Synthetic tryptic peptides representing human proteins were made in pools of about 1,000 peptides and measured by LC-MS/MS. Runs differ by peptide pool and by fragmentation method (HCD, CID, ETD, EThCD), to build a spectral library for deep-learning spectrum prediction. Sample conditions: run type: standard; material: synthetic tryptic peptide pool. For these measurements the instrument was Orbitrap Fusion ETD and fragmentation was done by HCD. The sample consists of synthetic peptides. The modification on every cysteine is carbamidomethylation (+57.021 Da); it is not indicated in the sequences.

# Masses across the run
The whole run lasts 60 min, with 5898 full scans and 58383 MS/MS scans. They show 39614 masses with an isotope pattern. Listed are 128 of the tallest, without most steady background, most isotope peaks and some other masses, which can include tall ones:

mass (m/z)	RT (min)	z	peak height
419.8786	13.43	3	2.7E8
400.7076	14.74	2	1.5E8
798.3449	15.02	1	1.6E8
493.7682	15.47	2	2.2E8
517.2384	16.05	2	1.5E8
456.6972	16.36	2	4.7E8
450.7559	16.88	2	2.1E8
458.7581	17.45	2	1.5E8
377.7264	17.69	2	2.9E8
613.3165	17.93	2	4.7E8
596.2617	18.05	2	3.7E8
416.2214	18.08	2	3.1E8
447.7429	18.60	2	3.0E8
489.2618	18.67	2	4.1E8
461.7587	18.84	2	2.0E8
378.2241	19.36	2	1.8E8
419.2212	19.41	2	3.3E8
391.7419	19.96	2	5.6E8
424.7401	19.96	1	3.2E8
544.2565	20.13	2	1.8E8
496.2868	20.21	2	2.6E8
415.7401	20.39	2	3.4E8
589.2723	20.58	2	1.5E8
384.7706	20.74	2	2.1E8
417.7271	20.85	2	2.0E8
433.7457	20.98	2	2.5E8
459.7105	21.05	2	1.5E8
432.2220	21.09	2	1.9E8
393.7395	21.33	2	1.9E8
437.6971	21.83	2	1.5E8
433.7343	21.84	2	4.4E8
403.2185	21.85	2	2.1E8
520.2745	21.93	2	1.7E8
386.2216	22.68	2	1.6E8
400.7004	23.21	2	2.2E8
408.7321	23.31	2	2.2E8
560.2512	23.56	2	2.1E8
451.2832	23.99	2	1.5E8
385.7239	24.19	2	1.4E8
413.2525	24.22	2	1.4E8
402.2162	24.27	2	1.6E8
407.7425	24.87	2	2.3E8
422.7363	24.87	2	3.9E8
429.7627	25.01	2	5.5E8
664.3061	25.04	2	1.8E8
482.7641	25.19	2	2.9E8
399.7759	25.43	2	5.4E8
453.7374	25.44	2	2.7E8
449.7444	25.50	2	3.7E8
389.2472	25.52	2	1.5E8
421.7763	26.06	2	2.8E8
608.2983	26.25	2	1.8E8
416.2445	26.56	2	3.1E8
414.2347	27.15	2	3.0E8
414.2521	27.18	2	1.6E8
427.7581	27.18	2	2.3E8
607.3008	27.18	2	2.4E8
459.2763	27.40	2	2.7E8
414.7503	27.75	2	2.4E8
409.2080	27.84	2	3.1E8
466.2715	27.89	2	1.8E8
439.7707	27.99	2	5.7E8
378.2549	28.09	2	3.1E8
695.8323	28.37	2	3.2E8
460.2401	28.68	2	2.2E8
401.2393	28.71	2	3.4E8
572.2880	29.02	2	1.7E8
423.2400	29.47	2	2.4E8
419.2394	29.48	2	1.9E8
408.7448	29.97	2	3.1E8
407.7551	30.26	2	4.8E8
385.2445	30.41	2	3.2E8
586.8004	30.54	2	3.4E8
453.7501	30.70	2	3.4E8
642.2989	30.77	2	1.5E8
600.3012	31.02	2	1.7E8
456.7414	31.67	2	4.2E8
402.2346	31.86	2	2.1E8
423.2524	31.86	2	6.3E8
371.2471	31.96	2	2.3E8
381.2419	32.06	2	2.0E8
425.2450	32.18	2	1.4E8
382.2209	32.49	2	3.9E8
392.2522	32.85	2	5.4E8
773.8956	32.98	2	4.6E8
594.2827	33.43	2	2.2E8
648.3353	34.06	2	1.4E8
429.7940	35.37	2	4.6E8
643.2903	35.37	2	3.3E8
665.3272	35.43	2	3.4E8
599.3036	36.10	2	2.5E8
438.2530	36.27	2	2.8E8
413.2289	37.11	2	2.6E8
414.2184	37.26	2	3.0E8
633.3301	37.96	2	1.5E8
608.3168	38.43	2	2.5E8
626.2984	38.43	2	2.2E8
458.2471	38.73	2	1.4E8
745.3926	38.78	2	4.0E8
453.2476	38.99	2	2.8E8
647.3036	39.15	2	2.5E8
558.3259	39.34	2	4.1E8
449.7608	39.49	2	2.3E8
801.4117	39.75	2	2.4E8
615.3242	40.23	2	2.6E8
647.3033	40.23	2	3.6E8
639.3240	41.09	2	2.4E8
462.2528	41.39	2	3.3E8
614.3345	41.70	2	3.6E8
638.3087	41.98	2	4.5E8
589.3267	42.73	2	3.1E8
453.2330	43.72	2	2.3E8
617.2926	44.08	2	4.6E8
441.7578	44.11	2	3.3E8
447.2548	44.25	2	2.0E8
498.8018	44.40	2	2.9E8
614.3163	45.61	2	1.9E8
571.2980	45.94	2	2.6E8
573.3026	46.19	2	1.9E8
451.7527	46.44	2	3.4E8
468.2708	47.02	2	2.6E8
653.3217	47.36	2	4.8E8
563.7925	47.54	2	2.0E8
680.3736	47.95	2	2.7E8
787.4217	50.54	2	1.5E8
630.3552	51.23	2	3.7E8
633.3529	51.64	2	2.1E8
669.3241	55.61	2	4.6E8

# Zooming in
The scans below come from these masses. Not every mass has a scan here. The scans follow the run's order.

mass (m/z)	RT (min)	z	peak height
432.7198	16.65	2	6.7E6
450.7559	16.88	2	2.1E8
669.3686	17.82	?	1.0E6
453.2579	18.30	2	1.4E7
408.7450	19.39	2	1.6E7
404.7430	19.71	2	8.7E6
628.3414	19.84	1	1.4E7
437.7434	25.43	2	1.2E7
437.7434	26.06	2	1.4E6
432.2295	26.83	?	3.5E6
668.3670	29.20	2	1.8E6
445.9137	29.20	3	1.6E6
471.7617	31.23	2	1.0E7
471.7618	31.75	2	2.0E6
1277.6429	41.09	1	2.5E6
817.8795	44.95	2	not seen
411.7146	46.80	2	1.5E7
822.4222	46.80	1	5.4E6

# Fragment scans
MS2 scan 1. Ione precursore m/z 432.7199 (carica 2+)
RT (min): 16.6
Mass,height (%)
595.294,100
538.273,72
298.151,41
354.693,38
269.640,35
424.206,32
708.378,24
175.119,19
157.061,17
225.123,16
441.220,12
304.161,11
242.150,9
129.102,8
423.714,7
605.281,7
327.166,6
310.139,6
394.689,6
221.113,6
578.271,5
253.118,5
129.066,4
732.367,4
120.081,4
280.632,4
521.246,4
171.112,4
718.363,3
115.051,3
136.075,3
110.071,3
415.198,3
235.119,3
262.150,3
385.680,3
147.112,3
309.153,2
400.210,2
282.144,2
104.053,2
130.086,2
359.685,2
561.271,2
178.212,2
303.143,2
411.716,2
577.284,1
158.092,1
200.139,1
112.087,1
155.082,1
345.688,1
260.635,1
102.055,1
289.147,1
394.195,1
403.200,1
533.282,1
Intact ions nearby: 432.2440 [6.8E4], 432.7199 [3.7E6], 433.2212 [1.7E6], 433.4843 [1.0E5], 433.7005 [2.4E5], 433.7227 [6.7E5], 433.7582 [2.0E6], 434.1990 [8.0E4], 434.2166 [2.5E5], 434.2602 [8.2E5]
Leading candidate: (+42.01)-NLGPHER
Match probability: 85%
Alternatives: another sequence or form (15%)
Fragment matches: y(5) 595.294, y(4) 538.273, y(5)^2+ 298.151, y(6)^2+ 354.693, y(4)^2+ 269.640, p-NH3^2+ 424.206, y(6) 708.378, y(1) 175.119, b(1) 157.061, y(3) 441.220, y(2) 304.161, a(2) 242.150, p-H2O^2+ 423.714, b(3) 327.166, b(3)-NH3 310.139, y(5)-NH3 578.271, b(2)-NH3 253.118, a(1) 129.066, y(4)-NH3 521.246, int. LG 171.112, imm(H) 110.071, int. PH 235.119, b(3)-H2O 309.153, y(5)-H2O 577.284, y(1)-NH3 158.092, imm(R-NH3) 112.087, int. GP 155.082, y(6)-H2O^2+ 345.688, y(4)-H2O^2+ 260.635, imm(E) 102.055, y(5)-H2O^2+ 289.147

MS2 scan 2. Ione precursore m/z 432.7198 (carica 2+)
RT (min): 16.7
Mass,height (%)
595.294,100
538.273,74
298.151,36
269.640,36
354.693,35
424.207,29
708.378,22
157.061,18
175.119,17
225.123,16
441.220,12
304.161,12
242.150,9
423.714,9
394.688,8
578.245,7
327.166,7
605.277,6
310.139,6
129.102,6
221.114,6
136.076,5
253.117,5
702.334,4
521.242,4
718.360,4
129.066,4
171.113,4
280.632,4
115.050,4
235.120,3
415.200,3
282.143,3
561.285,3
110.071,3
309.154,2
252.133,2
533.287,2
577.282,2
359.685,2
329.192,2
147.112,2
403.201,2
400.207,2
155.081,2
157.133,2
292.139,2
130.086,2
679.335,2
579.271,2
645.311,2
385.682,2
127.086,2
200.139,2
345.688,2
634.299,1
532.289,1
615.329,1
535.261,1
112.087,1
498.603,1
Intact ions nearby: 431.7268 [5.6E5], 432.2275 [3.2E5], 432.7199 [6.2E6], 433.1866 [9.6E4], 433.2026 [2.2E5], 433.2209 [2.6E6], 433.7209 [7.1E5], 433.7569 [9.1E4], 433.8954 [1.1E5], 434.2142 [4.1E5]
The same precursor as scan 1 and at about the same time. Recurring here: that scan's y(2), y(3), y(4), y(4)^2+, y(5), y(5)^2+, y(6) and y(6)^2+.
Leading candidate: (+42.01)-NLGPHER
Match probability: 85%
Alternatives: another sequence or form (15%)
Fragment matches: y(5) 595.294, y(4) 538.273, y(5)^2+ 298.151, y(4)^2+ 269.640, y(6)^2+ 354.693, p-NH3^2+ 424.207, y(6) 708.378, b(1) 157.061, y(1) 175.119, y(3) 441.220, y(2) 304.161, a(2) 242.150, p-H2O^2+ 423.714, b(3) 327.166, b(3)-NH3 310.139, b(2)-NH3 253.117, y(4)-NH3 521.242, a(1) 129.066, int. LG 171.113, int. PH 235.120, imm(H) 110.071, b(3)-H2O 309.154, b(2)-H2O 252.133, y(5)-H2O 577.282, int. GP 155.081, int. GPH 292.139, int. GP-CO 127.086, y(6)-H2O^2+ 345.688, imm(R-NH3) 112.087

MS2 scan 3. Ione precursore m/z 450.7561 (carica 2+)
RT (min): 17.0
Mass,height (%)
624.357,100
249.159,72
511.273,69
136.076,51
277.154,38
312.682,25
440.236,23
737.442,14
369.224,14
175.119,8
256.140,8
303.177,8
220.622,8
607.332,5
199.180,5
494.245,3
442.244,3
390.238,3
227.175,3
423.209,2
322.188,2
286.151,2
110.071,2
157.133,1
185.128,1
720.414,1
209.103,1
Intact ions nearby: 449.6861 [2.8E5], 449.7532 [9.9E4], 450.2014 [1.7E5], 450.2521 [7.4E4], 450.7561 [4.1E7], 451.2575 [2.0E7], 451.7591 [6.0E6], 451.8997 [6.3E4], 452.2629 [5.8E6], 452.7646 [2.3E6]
Leading candidate: YLIAHQR
Match probability: 50%
Alternatives: YLLAHQR (50%)
Fragment matches, taking the likeliest candidate: y(5) 624.357, a(2) 249.159, y(4) 511.273, imm(Y) 136.076, b(2) 277.154, y(5)^2+ 312.682, y(3) 440.236, y(6) 737.442, y(6)^2+ 369.224, y(1) 175.119, y(4)^2+ 256.140, y(2) 303.177, y(5)-NH3 607.332, int. LI-CO 199.180, y(4)-NH3 494.245, p-NH3^2+ 442.244, b(3) 390.238, int. LI 227.175, y(3)-NH3 423.209, int. IAH 322.188, y(2)-NH3 286.151, imm(H) 110.071, int. IA-CO 157.133, int. IA 185.128, y(6)-NH3 720.414, int. AH 209.103

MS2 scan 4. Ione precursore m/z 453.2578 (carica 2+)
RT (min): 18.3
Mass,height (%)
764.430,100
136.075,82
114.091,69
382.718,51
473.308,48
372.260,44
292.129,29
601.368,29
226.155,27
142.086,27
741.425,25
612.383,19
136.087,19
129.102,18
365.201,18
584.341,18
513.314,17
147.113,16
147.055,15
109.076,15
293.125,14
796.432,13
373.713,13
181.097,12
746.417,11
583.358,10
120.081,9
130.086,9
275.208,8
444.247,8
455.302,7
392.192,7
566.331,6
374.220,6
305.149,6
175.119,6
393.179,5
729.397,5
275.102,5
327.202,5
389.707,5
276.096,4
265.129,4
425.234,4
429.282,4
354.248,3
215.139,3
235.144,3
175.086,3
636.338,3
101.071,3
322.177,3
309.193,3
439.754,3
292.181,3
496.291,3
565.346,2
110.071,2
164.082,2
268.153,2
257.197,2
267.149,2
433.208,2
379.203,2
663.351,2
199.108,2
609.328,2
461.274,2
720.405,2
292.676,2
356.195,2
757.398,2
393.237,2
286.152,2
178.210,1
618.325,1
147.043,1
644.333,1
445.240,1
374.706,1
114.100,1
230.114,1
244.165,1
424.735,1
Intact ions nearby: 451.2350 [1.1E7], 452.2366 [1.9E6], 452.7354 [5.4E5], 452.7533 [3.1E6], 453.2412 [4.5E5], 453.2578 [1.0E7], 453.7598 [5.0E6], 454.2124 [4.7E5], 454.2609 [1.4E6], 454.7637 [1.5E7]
Leading candidate: (+42.01)-VYQTPKK
Match probability: 85%
Alternatives: another sequence or form (15%)
Fragment matches: y(6) 764.430, imm(Y) 136.075, a(1) 114.091, y(6)^2+ 382.718, y(4) 473.308, y(3) 372.260, int. YQ 292.129, y(5) 601.368, int. PK 226.155, b(1) 142.086, y(1)-H2O 129.102, y(5)-NH3 584.341, y(1) 147.113, y(6)-H2O^2+ 373.713, int. TP-H2O 181.097, y(6)-H2O 746.417, y(5)-H2O 583.358, y(1)-NH3 130.086, y(2) 275.208, y(4)-H2O 455.302, b(2) 305.149, int. YQT 393.179, int. TPK 327.202, y(3)-H2O 354.248, imm(Q) 101.071, int. TPK-H2O 309.193, y(5)-H2O^2+ 292.181, y(2)-H2O 257.197, b(3) 433.208, int. TP 199.108, y(5)-NH3^2+ 292.676, int. QT 230.114

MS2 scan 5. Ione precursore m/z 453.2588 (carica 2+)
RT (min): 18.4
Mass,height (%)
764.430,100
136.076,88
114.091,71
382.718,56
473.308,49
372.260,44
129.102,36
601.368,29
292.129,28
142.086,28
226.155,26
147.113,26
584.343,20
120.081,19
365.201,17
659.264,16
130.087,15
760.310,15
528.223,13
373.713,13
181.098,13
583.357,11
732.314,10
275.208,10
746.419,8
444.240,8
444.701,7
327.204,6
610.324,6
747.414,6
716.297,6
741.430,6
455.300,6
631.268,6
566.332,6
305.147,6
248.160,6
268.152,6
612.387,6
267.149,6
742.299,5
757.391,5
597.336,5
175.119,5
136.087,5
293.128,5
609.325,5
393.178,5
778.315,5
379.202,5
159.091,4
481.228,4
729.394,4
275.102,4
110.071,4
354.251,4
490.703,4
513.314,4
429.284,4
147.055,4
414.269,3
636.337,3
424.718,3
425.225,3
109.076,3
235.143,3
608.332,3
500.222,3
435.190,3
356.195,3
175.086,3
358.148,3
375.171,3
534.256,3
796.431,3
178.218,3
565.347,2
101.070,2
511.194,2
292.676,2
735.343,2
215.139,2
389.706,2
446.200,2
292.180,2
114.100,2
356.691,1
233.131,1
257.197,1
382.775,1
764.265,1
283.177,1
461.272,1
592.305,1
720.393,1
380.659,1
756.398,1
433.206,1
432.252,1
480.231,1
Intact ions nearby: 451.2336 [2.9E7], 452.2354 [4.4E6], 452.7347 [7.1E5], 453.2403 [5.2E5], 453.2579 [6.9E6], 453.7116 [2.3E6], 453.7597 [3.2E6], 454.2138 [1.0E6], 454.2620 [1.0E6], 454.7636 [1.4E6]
The same precursor as scan 4 and at about the same time. The peaks in common include that scan's b(3), y(1), y(2), y(3), y(4), y(5), y(6) and y(6)^2+.
Leading candidate: (+42.01)-VYQTPKK
Match probability: 85%
Alternatives: another sequence or form (15%)
Fragment matches: y(6) 764.430, imm(Y) 136.076, a(1) 114.091, y(6)^2+ 382.718, y(4) 473.308, y(3) 372.260, y(1)-H2O 129.102, y(5) 601.368, int. YQ 292.129, b(1) 142.086, int. PK 226.155, y(1) 147.113, y(5)-NH3 584.343, y(1)-NH3 130.087, y(6)-H2O^2+ 373.713, y(5)-H2O 583.357, y(2) 275.208, y(6)-H2O 746.419, int. TPK 327.204, y(4)-H2O 455.300, b(2) 305.147, int. YQT 393.178, y(3)-H2O 354.251, b(4) 534.256, imm(Q) 101.070, y(5)-NH3^2+ 292.676, y(5)-H2O^2+ 292.180, y(2)-H2O 257.197, b(3) 433.206

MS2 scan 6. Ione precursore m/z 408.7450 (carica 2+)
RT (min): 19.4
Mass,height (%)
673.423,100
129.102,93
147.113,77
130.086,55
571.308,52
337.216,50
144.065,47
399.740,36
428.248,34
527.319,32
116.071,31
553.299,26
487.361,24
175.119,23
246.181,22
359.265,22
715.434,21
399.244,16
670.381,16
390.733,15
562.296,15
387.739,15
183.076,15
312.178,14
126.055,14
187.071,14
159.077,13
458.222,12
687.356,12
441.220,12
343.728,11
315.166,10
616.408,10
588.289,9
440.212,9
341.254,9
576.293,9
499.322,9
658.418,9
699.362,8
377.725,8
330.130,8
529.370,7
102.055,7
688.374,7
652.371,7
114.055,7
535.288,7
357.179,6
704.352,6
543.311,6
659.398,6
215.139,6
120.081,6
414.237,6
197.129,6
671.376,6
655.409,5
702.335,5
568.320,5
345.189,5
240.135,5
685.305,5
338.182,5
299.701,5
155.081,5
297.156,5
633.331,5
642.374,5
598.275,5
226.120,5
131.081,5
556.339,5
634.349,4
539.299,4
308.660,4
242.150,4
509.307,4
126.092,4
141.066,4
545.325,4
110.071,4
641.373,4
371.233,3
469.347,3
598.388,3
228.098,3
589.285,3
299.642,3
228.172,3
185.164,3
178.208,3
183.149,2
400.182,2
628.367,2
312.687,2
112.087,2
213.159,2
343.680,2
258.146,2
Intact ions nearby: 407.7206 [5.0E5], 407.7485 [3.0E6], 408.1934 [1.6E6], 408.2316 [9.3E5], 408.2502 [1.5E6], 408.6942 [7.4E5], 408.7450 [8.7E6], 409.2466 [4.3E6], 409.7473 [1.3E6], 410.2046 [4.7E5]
Leading candidate: (+42.01)-TKEGIVK
Match probability: 85%
Alternatives: another sequence or form (15%)
Fragment matches: y(6) 673.423, y(1)-H2O 129.102, y(1) 147.113, y(1)-NH3 130.086, b(5) 571.308, y(6)^2+ 337.216, b(1) 144.065, p-H2O^2+ 399.740, int. KEGI 428.248, y(5)-H2O 527.319, a(1) 116.071, b(5)-H2O 553.299, y(2) 246.181, y(3) 359.265, b(6) 670.381, int. EG 187.071, int. EG-CO 159.077, b(4) 458.222, int. KEG 315.166, b(4)-H2O 440.212, y(3)-H2O 341.254, imm(E) 102.055, b(6)-H2O 652.371, a(5) 543.311, y(6)-H2O 655.409, int. KE-H2O 240.135, int. KEG-H2O 297.156, y(5) 545.325, y(2)-H2O 228.172, int. IV-CO 185.164, int. IV 213.159, int. KE 258.146

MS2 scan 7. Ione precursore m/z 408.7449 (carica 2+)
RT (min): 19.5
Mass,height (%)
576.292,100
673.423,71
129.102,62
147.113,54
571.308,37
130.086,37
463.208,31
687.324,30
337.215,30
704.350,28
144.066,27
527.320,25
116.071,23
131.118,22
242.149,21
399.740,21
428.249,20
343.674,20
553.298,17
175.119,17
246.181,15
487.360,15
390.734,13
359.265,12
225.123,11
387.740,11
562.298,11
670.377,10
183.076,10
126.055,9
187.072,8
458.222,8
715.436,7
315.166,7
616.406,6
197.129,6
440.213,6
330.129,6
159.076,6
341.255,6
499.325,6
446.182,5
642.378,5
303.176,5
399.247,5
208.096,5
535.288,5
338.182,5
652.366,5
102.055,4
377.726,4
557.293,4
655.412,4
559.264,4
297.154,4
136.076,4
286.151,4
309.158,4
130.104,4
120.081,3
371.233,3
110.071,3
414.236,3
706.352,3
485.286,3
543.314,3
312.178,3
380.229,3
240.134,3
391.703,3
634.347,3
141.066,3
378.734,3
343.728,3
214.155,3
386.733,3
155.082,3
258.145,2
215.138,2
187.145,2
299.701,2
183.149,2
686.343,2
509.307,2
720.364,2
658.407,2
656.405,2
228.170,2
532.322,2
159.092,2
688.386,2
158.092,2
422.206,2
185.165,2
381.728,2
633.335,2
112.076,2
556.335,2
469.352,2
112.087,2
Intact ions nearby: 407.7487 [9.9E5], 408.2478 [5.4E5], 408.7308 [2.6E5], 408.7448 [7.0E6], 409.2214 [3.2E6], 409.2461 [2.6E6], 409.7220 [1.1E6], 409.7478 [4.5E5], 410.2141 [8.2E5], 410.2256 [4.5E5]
Same precursor as scan 6 and at about the same time. Recurring here: scan 6's b(4), b(5), b(6), y(1), y(2), y(3), y(6) and y(6)^2+.
Leading candidate: (+42.01)-TKEGIVK
Match probability: 85%
Alternatives: another sequence or form (15%)
Fragment matches: y(6) 673.423, y(1)-H2O 129.102, y(1) 147.113, b(5) 571.308, y(1)-NH3 130.086, y(6)^2+ 337.215, b(1) 144.066, y(5)-H2O 527.320, a(1) 116.071, p-H2O^2+ 399.740, int. KEGI 428.249, b(5)-H2O 553.298, y(2) 246.181, y(3) 359.265, b(6) 670.377, b(4) 458.222, int. KEG 315.166, b(4)-H2O 440.213, y(3)-H2O 341.255, a(6) 642.378, b(6)-H2O 652.366, imm(E) 102.055, y(6)-H2O 655.412, int. KEG-H2O 297.154, y(1)-H2O isotope 130.104, a(5) 543.314, y(2)-H2O 228.170

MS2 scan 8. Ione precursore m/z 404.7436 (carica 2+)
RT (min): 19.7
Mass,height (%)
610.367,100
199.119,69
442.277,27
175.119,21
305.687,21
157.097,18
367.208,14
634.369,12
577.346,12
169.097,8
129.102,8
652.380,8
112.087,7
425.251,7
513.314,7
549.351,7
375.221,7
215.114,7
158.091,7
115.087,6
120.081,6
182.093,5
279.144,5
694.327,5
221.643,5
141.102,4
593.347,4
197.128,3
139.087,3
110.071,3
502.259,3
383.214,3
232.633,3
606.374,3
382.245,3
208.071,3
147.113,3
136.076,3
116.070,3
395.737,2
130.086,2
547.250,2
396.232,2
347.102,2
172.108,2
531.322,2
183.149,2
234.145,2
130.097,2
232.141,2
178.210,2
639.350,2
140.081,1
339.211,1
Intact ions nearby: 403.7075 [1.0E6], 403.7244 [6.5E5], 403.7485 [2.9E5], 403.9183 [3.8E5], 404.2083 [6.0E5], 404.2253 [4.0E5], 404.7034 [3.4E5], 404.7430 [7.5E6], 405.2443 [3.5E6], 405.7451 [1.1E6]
Leading candidate: (+42.01)-RPAPLGR
Match probability: 90%
Alternatives: none close
Fragment matches: y(6) 610.367, b(1) 199.119, y(4) 442.277, y(1) 175.119, y(6)^2+ 305.687, b(3) 367.208, b(6) 634.369, b(5) 577.346, int. PA 169.097, imm(R-NH3) 112.087, y(4)-NH3 425.251, y(5) 513.314, a(5) 549.351, y(2)-NH3 215.114, y(1)-NH3 158.091, b(2)-NH3 279.144, y(4)^2+ 221.643, int. PA-CO 141.102, b(4)^2+ 232.633, a(6) 606.374, p-H2O^2+ 395.737, p-NH3^2+ 396.232, y(2) 232.141, a(3) 339.211

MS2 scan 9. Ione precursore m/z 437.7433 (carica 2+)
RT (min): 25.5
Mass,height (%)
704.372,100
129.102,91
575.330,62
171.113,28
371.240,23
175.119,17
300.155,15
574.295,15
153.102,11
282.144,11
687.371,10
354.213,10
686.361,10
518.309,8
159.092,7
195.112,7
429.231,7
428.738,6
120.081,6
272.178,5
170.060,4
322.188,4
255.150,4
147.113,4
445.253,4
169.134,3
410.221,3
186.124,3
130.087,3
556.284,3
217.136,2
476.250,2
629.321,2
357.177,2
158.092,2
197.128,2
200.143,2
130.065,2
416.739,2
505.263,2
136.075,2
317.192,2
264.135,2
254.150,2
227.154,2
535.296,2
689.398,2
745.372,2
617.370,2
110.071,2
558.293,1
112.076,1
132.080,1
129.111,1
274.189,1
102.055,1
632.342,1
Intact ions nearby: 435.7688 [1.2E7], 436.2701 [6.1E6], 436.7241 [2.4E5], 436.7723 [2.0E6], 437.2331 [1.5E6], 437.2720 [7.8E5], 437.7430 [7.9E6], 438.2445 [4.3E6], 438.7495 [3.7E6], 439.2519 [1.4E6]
Leading candidate: (+42.01)-KEGFPVR
Match probability: 90%
Alternatives: none close
Fragment matches: y(6) 704.372, y(5) 575.330, b(1) 171.113, y(3) 371.240, y(1) 175.119, b(2) 300.155, b(2)-H2O 282.144, y(3)-NH3 354.213, y(6)-H2O 686.361, y(4) 518.309, p-NH3^2+ 429.231, p-H2O^2+ 428.738, imm(F) 120.081, int. PV-CO 169.134, b(3) 357.177, y(1)-NH3 158.092, int. PV 197.128, y(2) 274.189, imm(E) 102.055

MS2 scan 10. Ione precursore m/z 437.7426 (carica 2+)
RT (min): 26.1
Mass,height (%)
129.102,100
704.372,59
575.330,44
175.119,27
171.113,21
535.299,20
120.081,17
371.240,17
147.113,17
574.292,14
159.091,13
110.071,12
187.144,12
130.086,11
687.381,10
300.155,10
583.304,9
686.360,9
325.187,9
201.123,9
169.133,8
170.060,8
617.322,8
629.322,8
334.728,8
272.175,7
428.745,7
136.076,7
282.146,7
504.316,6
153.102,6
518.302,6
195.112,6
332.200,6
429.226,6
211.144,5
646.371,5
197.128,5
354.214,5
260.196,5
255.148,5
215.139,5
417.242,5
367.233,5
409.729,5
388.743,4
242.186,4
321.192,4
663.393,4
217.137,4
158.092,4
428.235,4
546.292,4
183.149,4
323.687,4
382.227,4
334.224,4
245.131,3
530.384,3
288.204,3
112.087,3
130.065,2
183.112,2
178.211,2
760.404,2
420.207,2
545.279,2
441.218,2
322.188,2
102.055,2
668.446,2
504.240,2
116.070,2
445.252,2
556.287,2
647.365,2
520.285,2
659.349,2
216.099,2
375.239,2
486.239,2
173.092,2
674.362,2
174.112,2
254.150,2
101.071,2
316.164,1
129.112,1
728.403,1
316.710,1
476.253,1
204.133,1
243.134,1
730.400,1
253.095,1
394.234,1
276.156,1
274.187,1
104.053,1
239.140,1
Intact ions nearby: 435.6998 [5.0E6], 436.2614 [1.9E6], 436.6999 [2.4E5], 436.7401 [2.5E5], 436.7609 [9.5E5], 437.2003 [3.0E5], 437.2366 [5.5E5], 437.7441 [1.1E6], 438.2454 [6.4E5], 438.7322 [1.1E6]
The same precursor as scan 9. Shared peaks include scan 9's b(1), b(2), y(1), y(2), y(3), y(5) and y(6).
Leading candidate: (+42.01)-KEGFPVR
Match probability: 90%
Alternatives: none close
Fragment matches: y(6) 704.372, y(5) 575.330, y(1) 175.119, b(1) 171.113, imm(F) 120.081, y(3) 371.240, b(2) 300.155, y(6)-H2O 686.360, b(2)-H2O 282.146, p-NH3^2+ 429.226, y(3)-NH3 354.214, y(1)-NH3 158.092, imm(R-NH3) 112.087, imm(E) 102.055, b(4) 504.240, b(4)-H2O 486.239, imm(R) 129.112, a(4) 476.253, y(2) 274.187

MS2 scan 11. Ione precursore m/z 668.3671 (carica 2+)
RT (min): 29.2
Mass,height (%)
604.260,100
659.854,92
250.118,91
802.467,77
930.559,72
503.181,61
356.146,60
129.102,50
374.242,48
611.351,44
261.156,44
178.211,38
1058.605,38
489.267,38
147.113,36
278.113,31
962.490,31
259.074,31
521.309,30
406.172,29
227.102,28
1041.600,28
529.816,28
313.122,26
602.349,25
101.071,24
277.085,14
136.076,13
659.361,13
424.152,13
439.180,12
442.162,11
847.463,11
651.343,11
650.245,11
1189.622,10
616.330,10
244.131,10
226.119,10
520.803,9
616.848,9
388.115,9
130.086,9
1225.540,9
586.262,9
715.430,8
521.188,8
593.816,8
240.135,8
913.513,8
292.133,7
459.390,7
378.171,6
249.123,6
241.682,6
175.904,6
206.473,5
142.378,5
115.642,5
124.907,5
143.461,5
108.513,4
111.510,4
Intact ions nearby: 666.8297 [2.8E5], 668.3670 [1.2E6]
Leading candidate: NYQKSLIDLNK
Match probability: 99%
Alternatives: none close
Fragment matches: p-NH3^2+ 659.854, a(2) 250.118, y(7) 802.467, y(8) 930.559, y(1)-H2O 129.102, y(3) 374.242, y(10)^2+ 611.351, y(2) 261.156, y(9) 1058.605, y(4) 489.267, y(1) 147.113, b(2) 278.113, b(8) 962.490, y(9)-NH3^2+ 521.309, b(3) 406.172, y(9)-NH3 1041.600, y(9)^2+ 529.816, y(5) 602.349, imm(Q) 101.071, imm(Y) 136.076, p-H2O^2+ 659.361, b(7) 847.463, b(10) 1189.622, y(2)-NH3 244.131, y(9)-H2O^2+ 520.803, y(1)-NH3 130.086, y(6) 715.430, a(3) 378.171

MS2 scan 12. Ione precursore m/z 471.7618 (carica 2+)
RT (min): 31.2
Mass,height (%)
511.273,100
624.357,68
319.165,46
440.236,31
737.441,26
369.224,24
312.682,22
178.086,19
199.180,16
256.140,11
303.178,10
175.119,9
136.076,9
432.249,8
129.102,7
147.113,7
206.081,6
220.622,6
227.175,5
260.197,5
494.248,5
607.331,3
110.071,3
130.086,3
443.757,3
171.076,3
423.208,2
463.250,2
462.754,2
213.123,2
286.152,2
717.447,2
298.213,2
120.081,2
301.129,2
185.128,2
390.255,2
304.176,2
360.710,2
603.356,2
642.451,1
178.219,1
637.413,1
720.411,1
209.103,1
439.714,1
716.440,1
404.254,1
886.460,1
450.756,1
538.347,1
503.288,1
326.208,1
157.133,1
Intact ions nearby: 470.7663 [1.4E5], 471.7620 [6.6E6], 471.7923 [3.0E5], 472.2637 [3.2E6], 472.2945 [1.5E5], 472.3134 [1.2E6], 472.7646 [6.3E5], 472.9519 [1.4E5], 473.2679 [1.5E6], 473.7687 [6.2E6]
Leading candidate: (+42.01)-YLIAHQR
Match probability: 80%
Alternatives: (+42.01)-YLLAHQR (5%); another sequence or form (15%)
Fragment matches, taking the likeliest candidate: y(4) 511.273, y(5) 624.357, b(2) 319.165, y(3) 440.236, y(6) 737.441, y(6)^2+ 369.224, y(5)^2+ 312.682, a(1) 178.086, int. LI-CO 199.180, y(4)^2+ 256.140, y(2) 303.178, y(1) 175.119, imm(Y) 136.076, b(3) 432.249, b(1) 206.081, int. LI 227.175, y(4)-NH3 494.248, y(5)-NH3 607.331, imm(H) 110.071, y(3)-NH3 423.208, p-NH3^2+ 463.250, p-H2O^2+ 462.754, y(2)-NH3 286.152, int. LIA 298.213, int. IA 185.128, y(6)-NH3^2+ 360.710, y(6)-NH3 720.411, int. AH 209.103, a(3) 404.254, b(4) 503.288, int. IA-CO 157.133

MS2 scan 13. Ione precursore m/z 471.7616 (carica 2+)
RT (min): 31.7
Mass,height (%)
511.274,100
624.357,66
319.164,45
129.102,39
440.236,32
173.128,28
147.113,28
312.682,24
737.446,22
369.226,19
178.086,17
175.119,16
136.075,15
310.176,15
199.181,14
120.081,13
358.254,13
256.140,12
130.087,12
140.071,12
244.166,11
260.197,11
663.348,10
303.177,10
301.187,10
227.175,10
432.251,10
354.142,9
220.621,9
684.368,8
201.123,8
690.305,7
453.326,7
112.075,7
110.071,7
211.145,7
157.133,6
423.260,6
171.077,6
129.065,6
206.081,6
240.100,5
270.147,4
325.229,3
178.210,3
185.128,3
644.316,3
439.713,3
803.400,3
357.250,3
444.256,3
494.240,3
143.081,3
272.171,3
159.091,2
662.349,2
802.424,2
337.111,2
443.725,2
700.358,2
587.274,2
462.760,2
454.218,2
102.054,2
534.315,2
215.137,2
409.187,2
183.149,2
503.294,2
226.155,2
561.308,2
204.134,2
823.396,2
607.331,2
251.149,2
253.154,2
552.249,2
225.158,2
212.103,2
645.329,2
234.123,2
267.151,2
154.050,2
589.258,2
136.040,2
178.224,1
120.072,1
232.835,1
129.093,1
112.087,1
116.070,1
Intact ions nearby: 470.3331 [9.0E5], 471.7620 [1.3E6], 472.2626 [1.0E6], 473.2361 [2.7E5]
Leading candidate: (+42.01)-YLIAHQR
Match probability: 75%
Alternatives: (+42.01)-YLLAHQR (5%); another sequence or form (20%)
Fragment matches, taking the likeliest candidate: y(4) 511.274, y(5) 624.357, b(2) 319.164, y(3) 440.236, y(5)^2+ 312.682, y(6) 737.446, y(6)^2+ 369.226, a(1) 178.086, y(1) 175.119, imm(Y) 136.075, int. LI-CO 199.181, y(4)^2+ 256.140, y(2) 303.177, int. LI 227.175, b(3) 432.251, imm(H) 110.071, int. IA-CO 157.133, b(1) 206.081, int. IA 185.128, p-H2O^2+ 462.760, y(5)-NH3 607.331, imm(R-NH3) 112.087

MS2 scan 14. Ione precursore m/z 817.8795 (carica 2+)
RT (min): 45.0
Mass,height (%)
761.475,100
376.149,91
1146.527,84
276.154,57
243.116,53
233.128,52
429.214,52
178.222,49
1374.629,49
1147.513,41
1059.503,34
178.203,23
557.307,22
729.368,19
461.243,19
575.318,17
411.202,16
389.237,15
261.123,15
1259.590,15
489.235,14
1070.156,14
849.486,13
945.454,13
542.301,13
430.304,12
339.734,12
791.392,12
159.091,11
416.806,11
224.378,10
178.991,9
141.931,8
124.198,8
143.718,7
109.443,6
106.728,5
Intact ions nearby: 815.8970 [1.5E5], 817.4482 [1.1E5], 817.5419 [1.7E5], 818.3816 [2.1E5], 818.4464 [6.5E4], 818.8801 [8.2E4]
Leading candidate: PYDISNTDYFFPR
Match probability: 99%
Alternatives: none close
Fragment matches: b(3) 376.149, y(9) 1146.527, b(2)-H2O 243.116, a(2) 233.128, y(11) 1374.629, y(8) 1059.503, y(5) 729.368, a(4) 461.243, b(2) 261.123, y(10) 1259.590, b(4) 489.235, y(7) 945.454

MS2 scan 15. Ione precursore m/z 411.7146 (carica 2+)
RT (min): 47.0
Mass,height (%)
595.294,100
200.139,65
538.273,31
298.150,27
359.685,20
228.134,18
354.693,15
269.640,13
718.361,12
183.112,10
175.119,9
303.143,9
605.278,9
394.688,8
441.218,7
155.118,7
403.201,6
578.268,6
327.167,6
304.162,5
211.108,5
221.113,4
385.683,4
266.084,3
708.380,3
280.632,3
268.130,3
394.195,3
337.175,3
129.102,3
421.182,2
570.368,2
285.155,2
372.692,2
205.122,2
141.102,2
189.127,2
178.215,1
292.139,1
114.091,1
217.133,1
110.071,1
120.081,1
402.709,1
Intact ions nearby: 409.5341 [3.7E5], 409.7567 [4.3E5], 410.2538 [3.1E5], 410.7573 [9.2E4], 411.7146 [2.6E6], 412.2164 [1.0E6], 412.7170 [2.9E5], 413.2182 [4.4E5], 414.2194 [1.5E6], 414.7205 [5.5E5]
Relative to scan 2, this peptide measures about 42.01 Da lighter. The peaks in common include scan 2's y(2), y(3), y(4), y(4)^2+, y(5), y(5)^2+, y(6) and y(6)^2+. Moved by the same mass: that scan's b(3) to 285.155.
Leading candidate: NLGPHER
Match probability: 99%
Alternatives: none close
Fragment matches: y(5) 595.294, a(2) 200.139, y(4) 538.273, y(5)^2+ 298.150, b(2) 228.134, y(6)^2+ 354.693, y(4)^2+ 269.640, y(1) 175.119, y(3) 441.218, p-NH3^2+ 403.201, y(5)-NH3 578.268, y(2) 304.162, b(2)-NH3 211.108, y(6) 708.380, b(3)-NH3 268.130, int. GPHE 421.182, b(3) 285.155, int. GPH 292.139, imm(H) 110.071, p-H2O^2+ 402.709

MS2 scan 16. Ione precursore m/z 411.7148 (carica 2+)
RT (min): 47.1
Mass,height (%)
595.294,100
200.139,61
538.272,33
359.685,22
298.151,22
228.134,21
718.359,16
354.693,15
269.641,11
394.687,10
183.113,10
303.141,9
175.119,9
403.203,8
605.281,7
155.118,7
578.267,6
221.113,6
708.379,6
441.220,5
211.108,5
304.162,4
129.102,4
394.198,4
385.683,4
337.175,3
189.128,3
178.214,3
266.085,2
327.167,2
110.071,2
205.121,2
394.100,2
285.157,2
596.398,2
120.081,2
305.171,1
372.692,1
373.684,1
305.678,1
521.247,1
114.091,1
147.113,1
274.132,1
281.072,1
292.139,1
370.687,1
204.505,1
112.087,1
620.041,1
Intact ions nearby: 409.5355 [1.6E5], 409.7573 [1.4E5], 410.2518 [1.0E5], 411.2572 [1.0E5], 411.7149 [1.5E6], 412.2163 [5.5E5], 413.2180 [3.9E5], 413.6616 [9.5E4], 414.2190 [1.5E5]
Same precursor as scan 15 and at about the same time. The peaks in common include that scan's y(2), y(3), y(4), y(4)^2+, y(5), y(5)^2+, y(6) and y(6)^2+.
Leading candidate: NLGPHER
Match probability: 99%
Alternatives: none close
Fragment matches: y(5) 595.294, a(2) 200.139, y(4) 538.272, y(5)^2+ 298.151, b(2) 228.134, y(6)^2+ 354.693, y(4)^2+ 269.641, y(1) 175.119, p-NH3^2+ 403.203, y(5)-NH3 578.267, y(6) 708.379, y(3) 441.220, b(2)-NH3 211.108, y(2) 304.162, imm(H) 110.071, b(3) 285.157, y(4)-NH3 521.247, int. GPH 292.139, imm(R-NH3) 112.087

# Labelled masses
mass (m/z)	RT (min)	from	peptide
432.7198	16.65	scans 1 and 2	(+42.01)-NLGPHER
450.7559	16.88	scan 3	YLIAHQR (I or L uncertain)
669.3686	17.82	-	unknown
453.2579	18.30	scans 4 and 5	(+42.01)-VYQTPKK
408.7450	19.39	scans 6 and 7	(+42.01)-TKEGIVK
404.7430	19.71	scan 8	(+42.01)-RPAPLGR
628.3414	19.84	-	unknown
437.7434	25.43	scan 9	(+42.01)-KEGFPVR
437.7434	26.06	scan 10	(+42.01)-KEGFPVR
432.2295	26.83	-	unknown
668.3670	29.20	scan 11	NYQKSLIDLNK
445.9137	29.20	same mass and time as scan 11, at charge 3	NYQKSLIDLNK
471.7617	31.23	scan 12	(+42.01)-YLIAHQR (I or L uncertain)
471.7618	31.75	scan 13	(+42.01)-YLIAHQR (I or L uncertain)
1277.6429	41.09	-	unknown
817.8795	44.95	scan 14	PYDISNTDYFFPR
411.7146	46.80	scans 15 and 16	NLGPHER
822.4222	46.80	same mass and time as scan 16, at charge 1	NLGPHER